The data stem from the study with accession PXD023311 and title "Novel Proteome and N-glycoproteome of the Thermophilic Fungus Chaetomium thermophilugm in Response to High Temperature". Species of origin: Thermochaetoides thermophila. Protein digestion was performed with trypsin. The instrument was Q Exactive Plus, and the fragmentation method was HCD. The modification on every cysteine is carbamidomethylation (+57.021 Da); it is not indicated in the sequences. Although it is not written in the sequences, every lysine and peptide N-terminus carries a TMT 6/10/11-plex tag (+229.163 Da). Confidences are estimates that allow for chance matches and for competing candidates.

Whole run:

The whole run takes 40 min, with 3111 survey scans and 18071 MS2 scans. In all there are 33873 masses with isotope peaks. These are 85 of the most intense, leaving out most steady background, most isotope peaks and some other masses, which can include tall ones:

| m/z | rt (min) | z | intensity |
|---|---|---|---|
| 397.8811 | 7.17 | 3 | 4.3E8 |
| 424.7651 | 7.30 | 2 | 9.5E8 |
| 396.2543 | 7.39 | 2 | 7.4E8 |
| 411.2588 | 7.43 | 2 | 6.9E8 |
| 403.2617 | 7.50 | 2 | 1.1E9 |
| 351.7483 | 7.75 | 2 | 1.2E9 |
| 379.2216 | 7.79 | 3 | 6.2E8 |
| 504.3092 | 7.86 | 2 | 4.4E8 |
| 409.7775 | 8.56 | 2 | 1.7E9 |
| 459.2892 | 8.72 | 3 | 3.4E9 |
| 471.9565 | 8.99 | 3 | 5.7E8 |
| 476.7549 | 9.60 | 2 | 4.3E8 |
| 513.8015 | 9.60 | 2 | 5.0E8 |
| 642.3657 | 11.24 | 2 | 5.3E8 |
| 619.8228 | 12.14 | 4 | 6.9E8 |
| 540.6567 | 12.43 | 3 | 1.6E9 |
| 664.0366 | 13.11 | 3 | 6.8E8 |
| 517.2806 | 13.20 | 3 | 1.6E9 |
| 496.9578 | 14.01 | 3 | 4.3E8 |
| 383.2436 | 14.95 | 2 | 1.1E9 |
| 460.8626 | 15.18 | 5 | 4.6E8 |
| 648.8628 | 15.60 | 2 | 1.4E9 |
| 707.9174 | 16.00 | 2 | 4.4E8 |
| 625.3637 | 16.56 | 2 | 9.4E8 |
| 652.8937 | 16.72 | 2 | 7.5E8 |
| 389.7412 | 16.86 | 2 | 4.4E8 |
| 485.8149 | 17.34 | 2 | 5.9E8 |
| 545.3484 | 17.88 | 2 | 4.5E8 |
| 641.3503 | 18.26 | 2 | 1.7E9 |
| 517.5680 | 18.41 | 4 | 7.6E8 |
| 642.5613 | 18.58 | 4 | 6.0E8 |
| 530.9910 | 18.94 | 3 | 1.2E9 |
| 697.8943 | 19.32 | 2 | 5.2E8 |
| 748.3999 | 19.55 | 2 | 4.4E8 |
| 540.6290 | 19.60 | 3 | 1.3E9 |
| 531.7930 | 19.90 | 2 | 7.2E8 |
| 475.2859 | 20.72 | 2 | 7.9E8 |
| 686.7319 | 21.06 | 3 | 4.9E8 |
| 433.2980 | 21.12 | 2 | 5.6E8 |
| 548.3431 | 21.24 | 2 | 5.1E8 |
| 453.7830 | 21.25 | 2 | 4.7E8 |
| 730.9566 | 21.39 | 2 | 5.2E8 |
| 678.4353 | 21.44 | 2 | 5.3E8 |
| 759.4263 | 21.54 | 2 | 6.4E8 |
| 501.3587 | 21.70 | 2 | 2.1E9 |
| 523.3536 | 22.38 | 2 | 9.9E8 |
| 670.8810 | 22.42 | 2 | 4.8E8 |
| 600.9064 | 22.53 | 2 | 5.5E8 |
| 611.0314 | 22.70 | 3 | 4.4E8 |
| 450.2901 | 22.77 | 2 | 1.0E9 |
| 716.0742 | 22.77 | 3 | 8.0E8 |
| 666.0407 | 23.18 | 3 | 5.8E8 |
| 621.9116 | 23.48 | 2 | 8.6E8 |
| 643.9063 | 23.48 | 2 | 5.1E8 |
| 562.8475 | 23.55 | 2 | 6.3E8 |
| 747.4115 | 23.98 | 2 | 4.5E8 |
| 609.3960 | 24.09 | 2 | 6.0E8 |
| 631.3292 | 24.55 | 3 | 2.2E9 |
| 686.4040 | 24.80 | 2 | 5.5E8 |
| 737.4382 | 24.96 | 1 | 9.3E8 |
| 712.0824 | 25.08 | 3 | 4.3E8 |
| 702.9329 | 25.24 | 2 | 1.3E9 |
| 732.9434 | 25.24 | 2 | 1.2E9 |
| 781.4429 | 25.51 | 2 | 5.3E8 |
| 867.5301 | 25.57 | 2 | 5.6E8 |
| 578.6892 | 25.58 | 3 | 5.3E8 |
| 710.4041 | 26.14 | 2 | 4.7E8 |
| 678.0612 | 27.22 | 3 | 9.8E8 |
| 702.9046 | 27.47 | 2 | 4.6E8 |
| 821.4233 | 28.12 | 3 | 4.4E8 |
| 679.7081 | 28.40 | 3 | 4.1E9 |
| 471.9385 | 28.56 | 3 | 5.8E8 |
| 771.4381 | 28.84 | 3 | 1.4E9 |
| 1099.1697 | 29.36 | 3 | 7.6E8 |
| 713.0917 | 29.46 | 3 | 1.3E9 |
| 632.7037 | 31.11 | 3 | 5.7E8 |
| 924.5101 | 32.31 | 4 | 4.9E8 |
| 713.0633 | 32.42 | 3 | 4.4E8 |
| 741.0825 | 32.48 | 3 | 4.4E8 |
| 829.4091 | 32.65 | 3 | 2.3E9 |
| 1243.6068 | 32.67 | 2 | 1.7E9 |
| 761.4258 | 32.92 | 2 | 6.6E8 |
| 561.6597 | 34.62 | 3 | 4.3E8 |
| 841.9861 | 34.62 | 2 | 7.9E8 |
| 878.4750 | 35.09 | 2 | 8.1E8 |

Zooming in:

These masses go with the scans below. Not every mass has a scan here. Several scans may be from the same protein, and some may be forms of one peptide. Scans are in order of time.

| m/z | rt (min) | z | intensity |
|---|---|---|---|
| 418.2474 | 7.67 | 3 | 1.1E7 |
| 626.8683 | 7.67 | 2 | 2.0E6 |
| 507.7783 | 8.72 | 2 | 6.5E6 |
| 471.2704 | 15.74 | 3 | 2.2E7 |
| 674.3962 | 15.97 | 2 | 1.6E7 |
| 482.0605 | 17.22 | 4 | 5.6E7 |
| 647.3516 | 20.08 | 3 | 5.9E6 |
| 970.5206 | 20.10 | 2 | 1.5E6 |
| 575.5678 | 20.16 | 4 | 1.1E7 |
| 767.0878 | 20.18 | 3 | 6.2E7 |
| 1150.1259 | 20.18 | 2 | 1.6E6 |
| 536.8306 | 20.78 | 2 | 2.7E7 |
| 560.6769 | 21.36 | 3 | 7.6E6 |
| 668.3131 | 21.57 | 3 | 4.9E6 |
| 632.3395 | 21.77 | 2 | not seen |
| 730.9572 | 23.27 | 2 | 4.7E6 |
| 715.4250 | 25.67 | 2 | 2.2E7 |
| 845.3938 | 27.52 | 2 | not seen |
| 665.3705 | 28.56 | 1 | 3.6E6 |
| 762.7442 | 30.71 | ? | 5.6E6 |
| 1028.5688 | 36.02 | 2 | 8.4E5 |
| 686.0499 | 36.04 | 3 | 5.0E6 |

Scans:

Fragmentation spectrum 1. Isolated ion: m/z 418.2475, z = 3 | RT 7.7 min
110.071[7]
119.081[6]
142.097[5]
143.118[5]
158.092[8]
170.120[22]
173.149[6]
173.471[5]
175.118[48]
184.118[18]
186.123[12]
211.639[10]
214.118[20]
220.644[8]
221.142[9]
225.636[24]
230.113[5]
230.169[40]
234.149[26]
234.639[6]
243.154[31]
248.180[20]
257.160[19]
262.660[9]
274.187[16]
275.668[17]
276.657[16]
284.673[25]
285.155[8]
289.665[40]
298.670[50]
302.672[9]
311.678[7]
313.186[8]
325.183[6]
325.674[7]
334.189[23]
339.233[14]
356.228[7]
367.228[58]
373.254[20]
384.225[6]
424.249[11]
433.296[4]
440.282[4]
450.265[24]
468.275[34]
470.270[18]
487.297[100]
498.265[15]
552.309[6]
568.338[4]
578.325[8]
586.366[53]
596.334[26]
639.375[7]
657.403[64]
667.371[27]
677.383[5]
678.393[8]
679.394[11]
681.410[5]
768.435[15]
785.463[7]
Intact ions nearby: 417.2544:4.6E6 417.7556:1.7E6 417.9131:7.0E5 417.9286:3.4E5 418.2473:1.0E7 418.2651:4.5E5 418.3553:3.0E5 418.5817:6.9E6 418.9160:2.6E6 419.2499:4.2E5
Annotation: 175.118 y1; 274.187 y2; 373.254 y3; 487.297 y4; 586.366 y5; 657.403 y6; 785.463 y7; 367.228 b1; 184.118 b1++; 468.275 b2; 234.639 b2++; 596.334 b3; 298.670 b3++; 667.371 b4; 334.189 b4++; 158.092 y1-NH3; 257.160 y2-NH3; 356.228 y3-NH3; 470.270 y4-NH3; 768.435 y7-NH3; 450.265 b2-H2O; 225.636 b2-H2O++; 578.325 b3-H2O; 289.665 b3-H2O++; 325.183 b4-H2O++; 325.674 b4-NH3++; 339.233 a1; 440.282 a2; 568.338 a3; 639.375 a4; 186.123 internal VN-CO; 214.118 internal VN; 230.113 internal TQ; 285.155 internal AVN; 313.186 internal VNV; 384.225 internal AVNV; 110.071 Imm-H; 230.169 intact tag
Peptide call: HTQAVNVVR - 99%

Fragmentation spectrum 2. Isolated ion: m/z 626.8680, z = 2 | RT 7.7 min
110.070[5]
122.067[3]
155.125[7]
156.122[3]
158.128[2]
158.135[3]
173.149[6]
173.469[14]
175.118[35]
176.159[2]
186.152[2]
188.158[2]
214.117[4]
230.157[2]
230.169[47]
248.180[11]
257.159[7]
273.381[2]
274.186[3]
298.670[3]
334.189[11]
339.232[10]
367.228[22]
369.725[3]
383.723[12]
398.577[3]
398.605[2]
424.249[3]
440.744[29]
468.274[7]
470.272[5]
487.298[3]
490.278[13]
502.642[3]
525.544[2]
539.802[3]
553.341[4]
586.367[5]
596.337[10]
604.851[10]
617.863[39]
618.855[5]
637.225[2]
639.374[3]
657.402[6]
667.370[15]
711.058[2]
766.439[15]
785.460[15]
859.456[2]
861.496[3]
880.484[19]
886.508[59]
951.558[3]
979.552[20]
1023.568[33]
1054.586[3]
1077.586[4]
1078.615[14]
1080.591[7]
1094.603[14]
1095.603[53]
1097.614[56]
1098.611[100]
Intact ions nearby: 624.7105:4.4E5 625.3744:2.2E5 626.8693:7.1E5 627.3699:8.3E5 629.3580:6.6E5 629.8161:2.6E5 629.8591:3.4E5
The same neutral mass as scan 1, in a different charge state and at about the same time. Shared peaks include scan 1's b4, b4++, y1, y2, y4, y5, y6 and y7.
Annotation: 175.118 y1; 274.186 y2; 487.298 y4; 586.367 y5; 657.402 y6; 785.460 y7; 886.508 y8; 367.228 b1; 468.274 b2; 596.337 b3; 667.370 b4; 334.189 b4++; 766.439 b5; 383.723 b5++; 880.484 b6; 440.744 b6++; 979.552 b7; 490.278 b7++; 1078.615 b8; 257.159 y2-NH3; 470.272 y4-NH3; 339.232 a1; 639.374 a4; 951.558 a7; 617.863 p-H2O++; 214.117 internal VN; 110.070 Imm-H; 230.169 intact tag
Peptide call: HTQAVNVVR - 99%

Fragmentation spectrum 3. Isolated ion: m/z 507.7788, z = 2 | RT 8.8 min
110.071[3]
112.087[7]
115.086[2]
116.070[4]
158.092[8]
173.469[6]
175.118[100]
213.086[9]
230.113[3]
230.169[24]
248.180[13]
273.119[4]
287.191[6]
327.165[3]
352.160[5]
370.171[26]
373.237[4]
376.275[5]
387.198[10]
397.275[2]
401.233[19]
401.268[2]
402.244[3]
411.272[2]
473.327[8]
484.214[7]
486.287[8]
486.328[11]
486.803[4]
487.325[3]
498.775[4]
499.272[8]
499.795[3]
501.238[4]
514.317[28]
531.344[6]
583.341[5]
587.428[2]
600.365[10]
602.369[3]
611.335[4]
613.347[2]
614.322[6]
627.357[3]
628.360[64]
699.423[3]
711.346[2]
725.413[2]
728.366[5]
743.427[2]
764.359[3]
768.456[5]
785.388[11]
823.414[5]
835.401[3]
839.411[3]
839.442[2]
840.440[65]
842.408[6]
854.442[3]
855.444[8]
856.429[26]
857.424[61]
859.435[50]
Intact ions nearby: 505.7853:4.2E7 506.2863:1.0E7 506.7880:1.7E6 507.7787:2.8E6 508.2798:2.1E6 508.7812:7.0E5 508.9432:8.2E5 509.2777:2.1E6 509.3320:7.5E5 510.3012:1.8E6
Annotation: 175.118 y1; 387.198 y3; 501.238 y4; 614.322 y5; 728.366 y6; 287.191 b1; 401.233 b2; 514.317 b3; 628.360 b4; 725.413 b5; 840.440 b6; 158.092 y1-NH3; 273.119 y2-NH3; 370.171 y3-NH3; 484.214 y4-NH3; 711.346 y6-NH3; 611.335 b4-NH3; 823.414 b6-NH3; 373.237 a2; 600.365 a4; 498.775 p-H2O++; 213.086 internal PD; 112.087 Imm-R-NH3; 230.169 intact tag
Peptide call: GNLNPDR - 99%

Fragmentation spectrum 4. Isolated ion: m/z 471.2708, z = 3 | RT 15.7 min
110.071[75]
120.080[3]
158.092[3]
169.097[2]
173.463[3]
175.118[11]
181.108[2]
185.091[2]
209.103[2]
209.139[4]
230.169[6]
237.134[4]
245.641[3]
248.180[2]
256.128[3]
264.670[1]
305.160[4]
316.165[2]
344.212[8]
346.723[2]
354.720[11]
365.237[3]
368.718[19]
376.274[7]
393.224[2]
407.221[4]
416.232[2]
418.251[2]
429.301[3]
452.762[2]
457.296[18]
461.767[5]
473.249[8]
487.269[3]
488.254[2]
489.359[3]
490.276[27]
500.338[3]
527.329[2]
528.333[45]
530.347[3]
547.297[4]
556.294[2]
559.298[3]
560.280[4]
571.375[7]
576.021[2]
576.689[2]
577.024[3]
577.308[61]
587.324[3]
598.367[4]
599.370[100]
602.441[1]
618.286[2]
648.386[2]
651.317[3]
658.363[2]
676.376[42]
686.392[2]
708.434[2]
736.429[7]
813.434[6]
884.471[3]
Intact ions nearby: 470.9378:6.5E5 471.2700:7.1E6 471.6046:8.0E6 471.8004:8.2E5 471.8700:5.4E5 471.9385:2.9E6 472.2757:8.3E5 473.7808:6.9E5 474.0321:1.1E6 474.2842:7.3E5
Annotation: 175.118 y1; 393.224 y3; 490.276 y4; 245.641 y4++; 577.308 y5; 676.376 y6; 813.434 y7; 407.221 y7++; 884.471 y8; 344.212 b1; 457.296 b2; 528.333 b3; 599.370 b4; 736.429 b5; 368.718 b5++; 418.251 b6++; 461.767 b7++; 158.092 y1-NH3; 305.160 y2-NH3; 473.249 y4-NH3; 559.298 y5-H2O; 560.280 y5-NH3; 658.363 y6-H2O; 452.762 b7-H2O++; 429.301 a2; 500.338 a3; 571.375 a4; 708.434 a5; 169.097 internal PA; 181.108 internal AH-CO; 185.091 internal SP; 209.103 internal AH; 209.139 internal HV-CO; 237.134 internal HV; 256.128 internal SPA; 316.165 internal PAF; 110.071 Imm-H; 120.080 Imm-F; 230.169 intact tag
Peptide call: NLAAHVSPAFR - 99%

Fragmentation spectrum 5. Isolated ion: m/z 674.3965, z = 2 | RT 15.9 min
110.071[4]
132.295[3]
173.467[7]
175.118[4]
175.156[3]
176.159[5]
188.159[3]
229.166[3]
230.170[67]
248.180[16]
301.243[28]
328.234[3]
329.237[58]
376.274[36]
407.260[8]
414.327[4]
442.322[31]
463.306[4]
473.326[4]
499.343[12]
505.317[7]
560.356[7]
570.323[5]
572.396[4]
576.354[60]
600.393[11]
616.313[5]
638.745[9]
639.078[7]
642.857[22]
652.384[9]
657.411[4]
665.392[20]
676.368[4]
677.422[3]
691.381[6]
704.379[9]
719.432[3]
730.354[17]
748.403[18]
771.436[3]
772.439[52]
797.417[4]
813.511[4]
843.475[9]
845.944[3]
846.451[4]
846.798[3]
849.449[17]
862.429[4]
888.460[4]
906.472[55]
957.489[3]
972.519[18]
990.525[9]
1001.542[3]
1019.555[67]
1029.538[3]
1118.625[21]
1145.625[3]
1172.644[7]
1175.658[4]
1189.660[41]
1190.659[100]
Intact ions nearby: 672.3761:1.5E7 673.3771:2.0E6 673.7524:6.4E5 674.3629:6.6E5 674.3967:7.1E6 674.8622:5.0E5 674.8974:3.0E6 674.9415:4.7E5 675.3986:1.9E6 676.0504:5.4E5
Annotation: 376.274 y1; 505.317 y2; 576.354 y3; 691.381 y4; 748.403 y5; 849.449 y6; 906.472 y7; 1019.555 y8; 329.237 b1; 442.322 b2; 499.343 b3; 600.393 b4; 657.411 b5; 772.439 b6; 843.475 b7; 972.519 b8; 888.460 y7-H2O; 1001.542 y8-H2O; 301.243 a1; 414.327 a2; 572.396 a4; 665.392 p-H2O++; 230.170 intact tag
Peptide call: VLGTGDAEK - 99%

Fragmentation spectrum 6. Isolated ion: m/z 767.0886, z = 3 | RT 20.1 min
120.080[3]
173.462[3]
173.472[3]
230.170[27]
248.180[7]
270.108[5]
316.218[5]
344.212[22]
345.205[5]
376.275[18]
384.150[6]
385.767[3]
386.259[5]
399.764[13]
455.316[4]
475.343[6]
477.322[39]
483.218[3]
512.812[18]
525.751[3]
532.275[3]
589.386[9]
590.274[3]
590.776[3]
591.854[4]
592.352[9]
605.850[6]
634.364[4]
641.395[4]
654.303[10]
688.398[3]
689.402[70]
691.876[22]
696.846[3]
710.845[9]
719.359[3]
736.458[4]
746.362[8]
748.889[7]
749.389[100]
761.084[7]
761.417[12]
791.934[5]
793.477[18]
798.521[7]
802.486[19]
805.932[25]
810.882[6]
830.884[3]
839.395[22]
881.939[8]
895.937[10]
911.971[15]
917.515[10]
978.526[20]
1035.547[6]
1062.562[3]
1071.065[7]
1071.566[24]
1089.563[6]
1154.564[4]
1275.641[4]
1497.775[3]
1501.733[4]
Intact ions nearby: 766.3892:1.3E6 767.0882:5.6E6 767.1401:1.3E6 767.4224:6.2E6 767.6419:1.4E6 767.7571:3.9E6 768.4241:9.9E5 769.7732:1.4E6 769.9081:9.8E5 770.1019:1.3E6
Annotation: 376.275 y1; 477.322 y2; 592.352 y3; 689.402 y4; 345.205 y4++; 802.486 y5; 917.515 y6; 1089.563 y8; 1275.641 y9; 1501.733 y11; 978.526 y13++; 344.212 b1; 798.521 b3; 399.764 b3++; 512.812 b5++; 605.850 b6++; 634.364 b7++; 691.876 b8++; 1497.775 b9; 749.389 b9++; 805.932 b10++; 911.971 b12++; 316.218 a1; 761.084 p-H2O+++; 761.417 p-NH3+++; 455.316 internal PK; 230.170 intact tag
Peptide call: NPKPEWGDDIPDTK - 99%

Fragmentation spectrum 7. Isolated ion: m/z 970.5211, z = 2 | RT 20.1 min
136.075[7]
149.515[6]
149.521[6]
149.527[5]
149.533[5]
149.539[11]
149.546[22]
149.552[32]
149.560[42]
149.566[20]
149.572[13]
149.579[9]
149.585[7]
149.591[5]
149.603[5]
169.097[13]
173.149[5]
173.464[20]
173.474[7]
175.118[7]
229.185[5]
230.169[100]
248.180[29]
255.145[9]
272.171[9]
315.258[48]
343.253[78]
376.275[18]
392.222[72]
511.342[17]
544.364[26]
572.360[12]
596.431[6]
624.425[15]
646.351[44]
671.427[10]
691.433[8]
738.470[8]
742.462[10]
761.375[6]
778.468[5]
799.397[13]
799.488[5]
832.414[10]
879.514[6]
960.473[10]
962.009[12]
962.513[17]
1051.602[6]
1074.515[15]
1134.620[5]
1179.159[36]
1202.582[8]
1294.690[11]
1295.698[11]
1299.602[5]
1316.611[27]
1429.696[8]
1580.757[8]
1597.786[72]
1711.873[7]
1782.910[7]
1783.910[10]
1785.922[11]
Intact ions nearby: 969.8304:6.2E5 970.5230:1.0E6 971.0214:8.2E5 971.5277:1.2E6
Annotation: 175.118 y1; 272.171 y2; 646.351 y6; 761.375 y7; 832.414 y8; 960.473 y9; 1074.515 y10; 1202.582 y11; 1316.611 y12; 1429.696 y13; 1597.786 y15; 799.397 y15++; 343.253 b1; 511.342 b3; 624.425 b4; 738.470 b5; 1294.690 b10; 255.145 y2-NH3; 1580.757 y15-NH3; 315.258 a1; 596.431 a4; 962.009 p-NH3++; 230.169 intact tag; 962.513 p-NH3++ iso1; 1295.698 b10 iso1
Peptide call: LPAINQNQADSSLSPR - 99%

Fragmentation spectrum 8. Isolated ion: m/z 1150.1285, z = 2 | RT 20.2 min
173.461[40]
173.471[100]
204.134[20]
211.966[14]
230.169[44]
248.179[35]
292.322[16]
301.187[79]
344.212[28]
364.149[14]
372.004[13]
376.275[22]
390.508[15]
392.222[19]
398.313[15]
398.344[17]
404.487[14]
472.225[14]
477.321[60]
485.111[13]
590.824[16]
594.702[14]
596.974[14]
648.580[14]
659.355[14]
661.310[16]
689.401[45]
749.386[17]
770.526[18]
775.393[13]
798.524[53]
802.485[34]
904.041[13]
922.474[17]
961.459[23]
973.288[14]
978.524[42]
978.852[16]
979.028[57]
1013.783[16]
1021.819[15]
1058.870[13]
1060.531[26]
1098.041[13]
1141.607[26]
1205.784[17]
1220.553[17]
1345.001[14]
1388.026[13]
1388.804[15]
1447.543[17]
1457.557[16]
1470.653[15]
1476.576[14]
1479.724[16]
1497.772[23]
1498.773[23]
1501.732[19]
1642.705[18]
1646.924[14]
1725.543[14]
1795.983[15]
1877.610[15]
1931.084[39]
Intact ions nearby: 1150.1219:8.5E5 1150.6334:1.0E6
Same neutral mass as scan 6, in a different charge state and at about the same time. Recurring here: that scan's b9, b9++, y1, y2, y4, y5, y11 and y13++.
Annotation: 376.275 y1; 477.321 y2; 689.401 y4; 802.485 y5; 1501.732 y11; 978.524 y13++; 344.212 b1; 798.524 b3; 1497.772 b9; 749.386 b9++; 770.526 a3; 1141.607 p-NH3++; 230.169 intact tag; 979.028 y13++ iso1; 1498.773 b9 iso1
Peptide call: NPKPEWGDDIPDTK - 90%

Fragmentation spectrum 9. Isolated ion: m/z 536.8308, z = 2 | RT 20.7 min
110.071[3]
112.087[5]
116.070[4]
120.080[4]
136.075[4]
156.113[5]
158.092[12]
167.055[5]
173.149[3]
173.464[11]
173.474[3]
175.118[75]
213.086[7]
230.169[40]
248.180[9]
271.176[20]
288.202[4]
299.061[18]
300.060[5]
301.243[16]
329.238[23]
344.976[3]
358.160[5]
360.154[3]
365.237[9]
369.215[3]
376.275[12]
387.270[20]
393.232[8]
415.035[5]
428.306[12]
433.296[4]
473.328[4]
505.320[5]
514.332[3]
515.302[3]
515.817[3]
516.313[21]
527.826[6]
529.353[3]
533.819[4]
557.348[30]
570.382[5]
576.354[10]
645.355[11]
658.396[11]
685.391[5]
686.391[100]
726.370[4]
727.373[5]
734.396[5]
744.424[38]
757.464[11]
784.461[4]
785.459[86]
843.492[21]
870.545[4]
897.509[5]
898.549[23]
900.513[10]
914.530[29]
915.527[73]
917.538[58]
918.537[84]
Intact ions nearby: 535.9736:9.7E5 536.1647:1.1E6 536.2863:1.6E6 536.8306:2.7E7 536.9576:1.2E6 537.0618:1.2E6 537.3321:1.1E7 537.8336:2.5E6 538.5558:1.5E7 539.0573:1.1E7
Annotation: 175.118 y1; 288.202 y2; 387.270 y3; 516.313 y4; 645.355 y5; 744.424 y6; 329.238 b1; 428.306 b2; 557.348 b3; 686.391 b4; 785.459 b5; 898.549 b6; 158.092 y1-NH3; 271.176 y2-NH3; 301.243 a1; 529.353 a3; 658.396 a4; 757.464 a5; 870.545 a6; 527.826 p-H2O++; 358.160 internal VEE; 112.087 Imm-R-NH3; 230.169 intact tag
Peptide call: VVEEVLR - 99%

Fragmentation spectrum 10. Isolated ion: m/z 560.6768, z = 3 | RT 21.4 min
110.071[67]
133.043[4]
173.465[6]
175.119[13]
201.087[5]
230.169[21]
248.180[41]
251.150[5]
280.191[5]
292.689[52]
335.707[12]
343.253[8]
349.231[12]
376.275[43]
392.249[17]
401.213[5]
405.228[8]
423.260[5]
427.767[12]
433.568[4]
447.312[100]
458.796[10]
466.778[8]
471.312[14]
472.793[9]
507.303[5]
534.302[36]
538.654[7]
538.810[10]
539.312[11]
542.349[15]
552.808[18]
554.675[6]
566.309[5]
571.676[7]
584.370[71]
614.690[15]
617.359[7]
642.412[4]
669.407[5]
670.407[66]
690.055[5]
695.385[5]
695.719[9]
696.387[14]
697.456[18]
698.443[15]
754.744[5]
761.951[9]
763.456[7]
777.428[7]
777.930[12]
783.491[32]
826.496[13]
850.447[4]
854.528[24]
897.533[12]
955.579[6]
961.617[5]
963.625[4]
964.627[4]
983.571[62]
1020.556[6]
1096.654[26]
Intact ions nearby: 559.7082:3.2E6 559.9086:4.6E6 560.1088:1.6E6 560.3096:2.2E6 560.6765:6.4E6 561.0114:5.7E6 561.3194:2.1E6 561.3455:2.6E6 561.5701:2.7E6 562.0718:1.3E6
Annotation: 376.275 y1; 447.312 y2; 584.370 y3; 292.689 y3++; 697.456 y4; 349.231 y4++; 826.496 y5; 897.533 y6; 343.253 b1; 471.312 b2; 542.349 b3; 670.407 b4; 783.491 b5; 854.528 b6; 983.571 b7; 1096.654 b8; 617.359 b9++; 642.412 a4; 955.579 a7; 554.675 p-H2O+++; 201.087 internal AE; 251.150 internal LH; 110.071 Imm-H; 230.169 intact tag
Peptide call: LQAQLAELHAK - 99%

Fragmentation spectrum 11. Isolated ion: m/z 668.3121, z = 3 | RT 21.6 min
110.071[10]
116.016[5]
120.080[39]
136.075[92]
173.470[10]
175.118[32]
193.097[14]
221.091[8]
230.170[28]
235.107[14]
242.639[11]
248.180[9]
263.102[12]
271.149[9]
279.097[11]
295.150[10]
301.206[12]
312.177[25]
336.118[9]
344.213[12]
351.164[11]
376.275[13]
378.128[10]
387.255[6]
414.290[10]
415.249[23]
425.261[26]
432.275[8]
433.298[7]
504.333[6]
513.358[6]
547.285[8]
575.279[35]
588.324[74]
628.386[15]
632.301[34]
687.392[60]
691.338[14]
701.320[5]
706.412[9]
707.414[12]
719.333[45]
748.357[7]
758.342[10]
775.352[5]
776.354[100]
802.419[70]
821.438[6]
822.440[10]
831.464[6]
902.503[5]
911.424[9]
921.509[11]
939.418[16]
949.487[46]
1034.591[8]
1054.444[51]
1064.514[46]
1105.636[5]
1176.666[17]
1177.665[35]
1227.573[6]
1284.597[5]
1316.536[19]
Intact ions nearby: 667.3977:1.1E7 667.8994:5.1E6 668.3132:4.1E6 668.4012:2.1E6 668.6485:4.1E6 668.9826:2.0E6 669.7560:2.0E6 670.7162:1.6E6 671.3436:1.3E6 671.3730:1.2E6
Annotation: 175.118 y1; 312.177 y2; 425.261 y3; 588.324 y4; 687.392 y5; 802.419 y6; 949.487 y7; 1064.514 y8; 1227.573 y9; 1284.597 y10; 344.213 b1; 415.249 b2; 575.279 b3; 632.301 b4; 719.333 b5; 776.354 b6; 939.418 b7; 1054.444 b8; 1316.536 b10; 295.150 y2-NH3; 701.320 b5-H2O; 758.342 b6-H2O; 387.255 a2; 547.285 a3; 691.338 a5; 748.357 a6; 911.424 a7; 193.097 internal GY-CO; 221.091 internal GY; 235.107 internal DF-CO; 263.102 internal DF; 279.097 internal YD; 336.118 internal GYD; 378.128 internal DFD; 110.071 Imm-H; 120.080 Imm-F; 136.075 Imm-Y; 230.170 intact tag
Peptide call: NACGSGYDFDVYIHR - 99%

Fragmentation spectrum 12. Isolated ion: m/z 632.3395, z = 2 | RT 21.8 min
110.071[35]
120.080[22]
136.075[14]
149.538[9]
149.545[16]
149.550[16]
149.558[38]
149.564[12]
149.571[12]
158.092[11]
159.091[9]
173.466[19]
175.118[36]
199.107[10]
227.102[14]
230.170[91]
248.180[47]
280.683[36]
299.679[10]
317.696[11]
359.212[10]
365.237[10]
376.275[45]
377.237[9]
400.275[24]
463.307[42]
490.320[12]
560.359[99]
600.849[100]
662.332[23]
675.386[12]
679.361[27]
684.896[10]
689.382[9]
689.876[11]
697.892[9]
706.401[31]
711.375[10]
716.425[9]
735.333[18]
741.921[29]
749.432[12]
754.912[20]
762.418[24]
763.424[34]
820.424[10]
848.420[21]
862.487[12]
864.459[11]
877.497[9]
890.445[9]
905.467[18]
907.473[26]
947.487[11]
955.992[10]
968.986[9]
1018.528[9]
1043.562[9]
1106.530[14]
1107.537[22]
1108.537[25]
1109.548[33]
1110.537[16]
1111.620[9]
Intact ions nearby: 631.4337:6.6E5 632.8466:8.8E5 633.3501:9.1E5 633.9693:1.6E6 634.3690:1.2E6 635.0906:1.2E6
Annotation: 175.118 y1; 905.467 y9; 359.212 b1; 735.333 b5; 848.420 b6; 947.487 b7; 1018.528 b8; 158.092 y1-NH3; 820.424 a6; 230.170 intact tag
Peptide call: EGMMGIVAAR - 85%

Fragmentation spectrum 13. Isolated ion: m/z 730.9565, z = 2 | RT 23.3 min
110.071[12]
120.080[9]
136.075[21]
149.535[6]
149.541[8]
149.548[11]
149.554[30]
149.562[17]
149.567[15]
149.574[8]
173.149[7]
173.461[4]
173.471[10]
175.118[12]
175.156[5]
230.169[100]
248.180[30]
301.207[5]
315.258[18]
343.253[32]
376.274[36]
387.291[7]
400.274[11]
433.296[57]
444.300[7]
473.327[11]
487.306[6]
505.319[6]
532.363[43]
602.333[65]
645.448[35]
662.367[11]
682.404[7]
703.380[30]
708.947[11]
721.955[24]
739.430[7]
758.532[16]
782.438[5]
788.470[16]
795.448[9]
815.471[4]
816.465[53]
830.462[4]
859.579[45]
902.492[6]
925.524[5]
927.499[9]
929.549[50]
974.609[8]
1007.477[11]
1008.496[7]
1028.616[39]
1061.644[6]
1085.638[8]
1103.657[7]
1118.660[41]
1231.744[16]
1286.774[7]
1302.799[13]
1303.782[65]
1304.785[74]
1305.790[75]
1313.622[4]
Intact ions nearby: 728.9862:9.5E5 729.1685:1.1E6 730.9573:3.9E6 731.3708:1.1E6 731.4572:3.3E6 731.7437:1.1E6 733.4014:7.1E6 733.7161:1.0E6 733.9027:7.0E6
Annotation: 376.274 y1; 433.296 y2; 532.363 y3; 645.448 y4; 758.532 y5; 859.579 y6; 974.609 y7; 1061.644 y8; 1118.660 y9; 343.253 b1; 400.274 b2; 487.306 b3; 602.333 b4; 703.380 b5; 816.465 b6; 929.549 b7; 1028.616 b8; 1085.638 b9; 315.258 a1; 788.470 a6; 721.955 p-H2O++; 230.169 intact tag
Peptide call: LGSDTIIVGK - 99%

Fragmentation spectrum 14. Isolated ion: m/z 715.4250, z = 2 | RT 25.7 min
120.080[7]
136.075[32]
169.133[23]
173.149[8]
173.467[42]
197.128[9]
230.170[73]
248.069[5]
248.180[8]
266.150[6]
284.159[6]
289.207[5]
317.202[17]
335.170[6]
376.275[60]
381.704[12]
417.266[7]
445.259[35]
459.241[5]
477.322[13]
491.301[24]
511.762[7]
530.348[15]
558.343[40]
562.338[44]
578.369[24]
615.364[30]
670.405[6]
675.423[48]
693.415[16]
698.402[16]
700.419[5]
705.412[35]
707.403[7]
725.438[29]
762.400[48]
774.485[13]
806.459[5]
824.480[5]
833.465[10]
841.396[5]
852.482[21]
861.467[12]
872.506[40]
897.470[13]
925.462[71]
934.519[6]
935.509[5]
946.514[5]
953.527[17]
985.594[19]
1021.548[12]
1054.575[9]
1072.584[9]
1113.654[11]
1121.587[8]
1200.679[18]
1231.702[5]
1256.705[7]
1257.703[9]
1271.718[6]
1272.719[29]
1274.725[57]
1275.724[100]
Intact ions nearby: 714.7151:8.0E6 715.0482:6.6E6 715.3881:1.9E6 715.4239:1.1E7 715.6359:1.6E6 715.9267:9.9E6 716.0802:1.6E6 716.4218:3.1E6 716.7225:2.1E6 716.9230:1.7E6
Annotation: 376.275 y1; 477.322 y2; 578.369 y3; 725.438 y4; 872.506 y5; 985.594 y6; 1113.654 y7; 317.202 b1; 445.259 b2; 558.343 b3; 705.412 b4; 852.482 b5; 953.527 b6; 1054.575 b7; 935.509 b6-H2O; 289.207 a1; 417.266 a2; 530.348 a3; 824.480 a5; 120.080 Imm-F; 230.170 intact tag
Peptide call: SQLFFTTK - 99%
Likely co-fragmented peptide: AISGGM(+15.99)YPVSCVLADK/3 at m/z 714.71, with 491.301 y2; 562.338 y3; 615.364 b5; 675.423 y4; 762.400 b6; 774.485 y5; 925.462 b7; 934.519 y6; 1021.548 y7; 1121.587 b9

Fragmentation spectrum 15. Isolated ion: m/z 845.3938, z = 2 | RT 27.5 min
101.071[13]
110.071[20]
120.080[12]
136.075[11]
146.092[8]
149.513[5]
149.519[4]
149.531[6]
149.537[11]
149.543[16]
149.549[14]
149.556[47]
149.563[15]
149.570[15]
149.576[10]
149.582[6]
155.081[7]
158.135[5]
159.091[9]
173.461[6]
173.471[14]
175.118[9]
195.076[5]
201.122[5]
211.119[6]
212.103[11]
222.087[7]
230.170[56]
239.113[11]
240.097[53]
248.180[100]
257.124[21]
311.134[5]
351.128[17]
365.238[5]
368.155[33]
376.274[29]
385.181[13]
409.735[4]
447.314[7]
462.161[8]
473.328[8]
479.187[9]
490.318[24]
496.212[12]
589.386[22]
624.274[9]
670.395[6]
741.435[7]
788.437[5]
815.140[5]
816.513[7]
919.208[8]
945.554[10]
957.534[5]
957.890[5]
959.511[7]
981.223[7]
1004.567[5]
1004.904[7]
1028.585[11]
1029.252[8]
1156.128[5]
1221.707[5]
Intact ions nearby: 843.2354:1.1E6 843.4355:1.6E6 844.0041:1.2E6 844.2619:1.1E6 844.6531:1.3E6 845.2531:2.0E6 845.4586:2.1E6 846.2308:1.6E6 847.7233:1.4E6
Annotation: none made
Peptide call: none found

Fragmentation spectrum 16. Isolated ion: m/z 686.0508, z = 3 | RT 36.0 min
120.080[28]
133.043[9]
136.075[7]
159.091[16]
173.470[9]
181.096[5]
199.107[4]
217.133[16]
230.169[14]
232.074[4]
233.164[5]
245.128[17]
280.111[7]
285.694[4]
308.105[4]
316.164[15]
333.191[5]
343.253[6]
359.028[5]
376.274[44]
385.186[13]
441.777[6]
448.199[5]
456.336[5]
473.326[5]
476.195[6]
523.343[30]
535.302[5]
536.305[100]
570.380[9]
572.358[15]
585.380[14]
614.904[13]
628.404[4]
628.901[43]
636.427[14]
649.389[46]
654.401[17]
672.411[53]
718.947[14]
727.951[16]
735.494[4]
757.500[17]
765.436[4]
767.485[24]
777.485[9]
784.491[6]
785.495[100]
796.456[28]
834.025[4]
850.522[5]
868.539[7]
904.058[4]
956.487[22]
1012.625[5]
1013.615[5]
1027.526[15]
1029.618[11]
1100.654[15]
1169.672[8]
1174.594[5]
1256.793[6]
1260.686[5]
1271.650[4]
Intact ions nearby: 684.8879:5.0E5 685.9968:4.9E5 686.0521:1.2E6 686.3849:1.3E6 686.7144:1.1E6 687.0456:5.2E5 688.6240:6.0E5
Annotation: 376.274 y1; 536.305 y2; 649.389 y3; 796.456 y4; 956.487 y5; 1027.526 y6; 1174.594 y7; 1271.650 y8; 343.253 b1; 456.336 b2; 585.380 b3; 672.411 b4; 785.495 b5; 1029.618 b7; 1100.654 b8; 1260.686 b9; 654.401 b4-H2O; 767.485 b5-H2O; 757.500 a5; 217.133 internal PF-CO; 232.074 internal AC; 245.128 internal PF; 280.111 internal CF-CO; 308.105 internal CF; 316.164 internal PFA; 476.195 internal PFAC; 120.080 Imm-F; 133.043 Imm-C(cam); 230.169 intact tag
Peptide call: LLESIPFACFICK - 99%

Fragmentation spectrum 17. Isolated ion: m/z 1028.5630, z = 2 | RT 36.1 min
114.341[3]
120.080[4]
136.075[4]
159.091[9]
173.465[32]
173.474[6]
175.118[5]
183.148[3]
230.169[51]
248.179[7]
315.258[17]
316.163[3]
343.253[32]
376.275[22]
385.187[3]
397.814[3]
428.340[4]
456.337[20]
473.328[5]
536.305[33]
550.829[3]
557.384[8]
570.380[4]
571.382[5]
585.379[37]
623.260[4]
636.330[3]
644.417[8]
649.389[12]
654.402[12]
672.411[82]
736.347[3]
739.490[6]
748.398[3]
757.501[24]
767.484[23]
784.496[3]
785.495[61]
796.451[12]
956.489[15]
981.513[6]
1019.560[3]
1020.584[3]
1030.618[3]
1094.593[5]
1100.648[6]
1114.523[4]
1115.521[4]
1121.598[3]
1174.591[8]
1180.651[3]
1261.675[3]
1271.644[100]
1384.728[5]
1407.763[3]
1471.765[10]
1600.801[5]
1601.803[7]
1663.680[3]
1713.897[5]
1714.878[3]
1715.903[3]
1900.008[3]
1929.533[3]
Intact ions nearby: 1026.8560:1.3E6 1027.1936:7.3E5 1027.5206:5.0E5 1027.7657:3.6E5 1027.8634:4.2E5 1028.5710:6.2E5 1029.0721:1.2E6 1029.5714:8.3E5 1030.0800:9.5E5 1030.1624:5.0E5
The same neutral mass as scan 16, at another charge and at about the same time. Shared peaks include that scan's b8, y1, y2, y3, y4, y5, y7 and y8.
Annotation: 376.275 y1; 536.305 y2; 649.389 y3; 796.451 y4; 956.489 y5; 1174.591 y7; 1271.644 y8; 636.330 y8++; 1384.728 y9; 1471.765 y10; 1600.801 y11; 1713.897 y12; 343.253 b1; 456.337 b2; 585.379 b3; 672.411 b4; 785.495 b5; 1100.648 b8; 1407.763 b10; 654.402 b4-H2O; 767.484 b5-H2O; 315.258 a1; 428.340 a2; 557.384 a3; 644.417 a4; 757.501 a5; 1019.560 p-H2O++; 316.163 internal PFA; 623.260 internal PFACF; 736.347 internal PFACFI; 120.080 Imm-F; 230.169 intact tag; 1601.803 y11 iso1
Peptide call: LLESIPFACFICK - 90%

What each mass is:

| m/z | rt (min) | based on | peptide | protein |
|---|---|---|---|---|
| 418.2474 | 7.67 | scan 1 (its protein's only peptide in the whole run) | HTQAVNVVR | Chromatin assembly factor 1-like protein (G0SD74) (rests on one peptide) |
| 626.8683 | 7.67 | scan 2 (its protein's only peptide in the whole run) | HTQAVNVVR | Chromatin assembly factor 1-like protein (G0SD74) (rests on one peptide) |
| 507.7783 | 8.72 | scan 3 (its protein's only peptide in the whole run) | GNLNPDR | PH domain-containing protein (G0S0E0) (rests on one peptide) |
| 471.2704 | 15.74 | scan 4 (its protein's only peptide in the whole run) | NLAAHVSPAFR | 40S ribosomal protein S11-like protein (G0SF00) (rests on one peptide) |
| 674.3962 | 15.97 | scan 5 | VLGTGDAEK | Uncharacterized protein (G0SHM2) |
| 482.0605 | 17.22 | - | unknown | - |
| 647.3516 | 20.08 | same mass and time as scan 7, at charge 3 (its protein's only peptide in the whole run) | LPAINQNQADSSLSPR | Uncharacterized protein (G0RXS0) (rests on one peptide) |
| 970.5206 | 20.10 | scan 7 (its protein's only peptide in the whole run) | LPAINQNQADSSLSPR | Uncharacterized protein (G0RXS0) (rests on one peptide) |
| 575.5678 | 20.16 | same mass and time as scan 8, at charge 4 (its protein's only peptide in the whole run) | NPKPEWGDDIPDTK | asparagine synthase (glutamine-hydrolyzing) (G0SEB2) (rests on one peptide) |
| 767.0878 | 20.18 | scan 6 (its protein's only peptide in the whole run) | NPKPEWGDDIPDTK | asparagine synthase (glutamine-hydrolyzing) (G0SEB2) (rests on one peptide) |
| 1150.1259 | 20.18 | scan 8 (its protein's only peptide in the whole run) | NPKPEWGDDIPDTK | asparagine synthase (glutamine-hydrolyzing) (G0SEB2) (rests on one peptide) |
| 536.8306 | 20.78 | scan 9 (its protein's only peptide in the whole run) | VVEEVLR | Uncharacterized protein (G0S070) (rests on one peptide) |
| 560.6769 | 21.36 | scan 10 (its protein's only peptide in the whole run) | LQAQLAELHAK | Kinetochore protein Spc24 (G0S8I5) (rests on one peptide) |
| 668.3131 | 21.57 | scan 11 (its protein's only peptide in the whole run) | NACGSGYDFDVYIHR | NADH dehydrogenase [ubiquinone] flavoprotein 1, mitochondrial (G0SA46) (rests on one peptide) |
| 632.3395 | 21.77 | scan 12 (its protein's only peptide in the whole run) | EGMMGIVAAR | Glycosyltransferase family 28 N-terminal domain-containing protein (G0SDY0) (rests on one peptide) |
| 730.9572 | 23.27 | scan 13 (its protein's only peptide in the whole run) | LGSDTIIVGK | Putative ATP-binding cassette protein (G0SGW3) (rests on one peptide) |
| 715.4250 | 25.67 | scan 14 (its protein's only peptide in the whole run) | SQLFFTTK | Aldo-keto reductase-like protein (G0SFR8) (rests on one peptide) |
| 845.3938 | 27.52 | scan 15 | unknown | - |
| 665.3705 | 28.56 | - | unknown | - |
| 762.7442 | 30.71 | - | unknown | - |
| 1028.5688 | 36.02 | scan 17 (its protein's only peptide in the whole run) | LLESIPFACFICK | Pre-mRNA-splicing factor CWC24 (G0S108) (rests on one peptide) |
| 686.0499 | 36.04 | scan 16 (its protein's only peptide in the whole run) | LLESIPFACFICK | Pre-mRNA-splicing factor CWC24 (G0S108) (rests on one peptide) |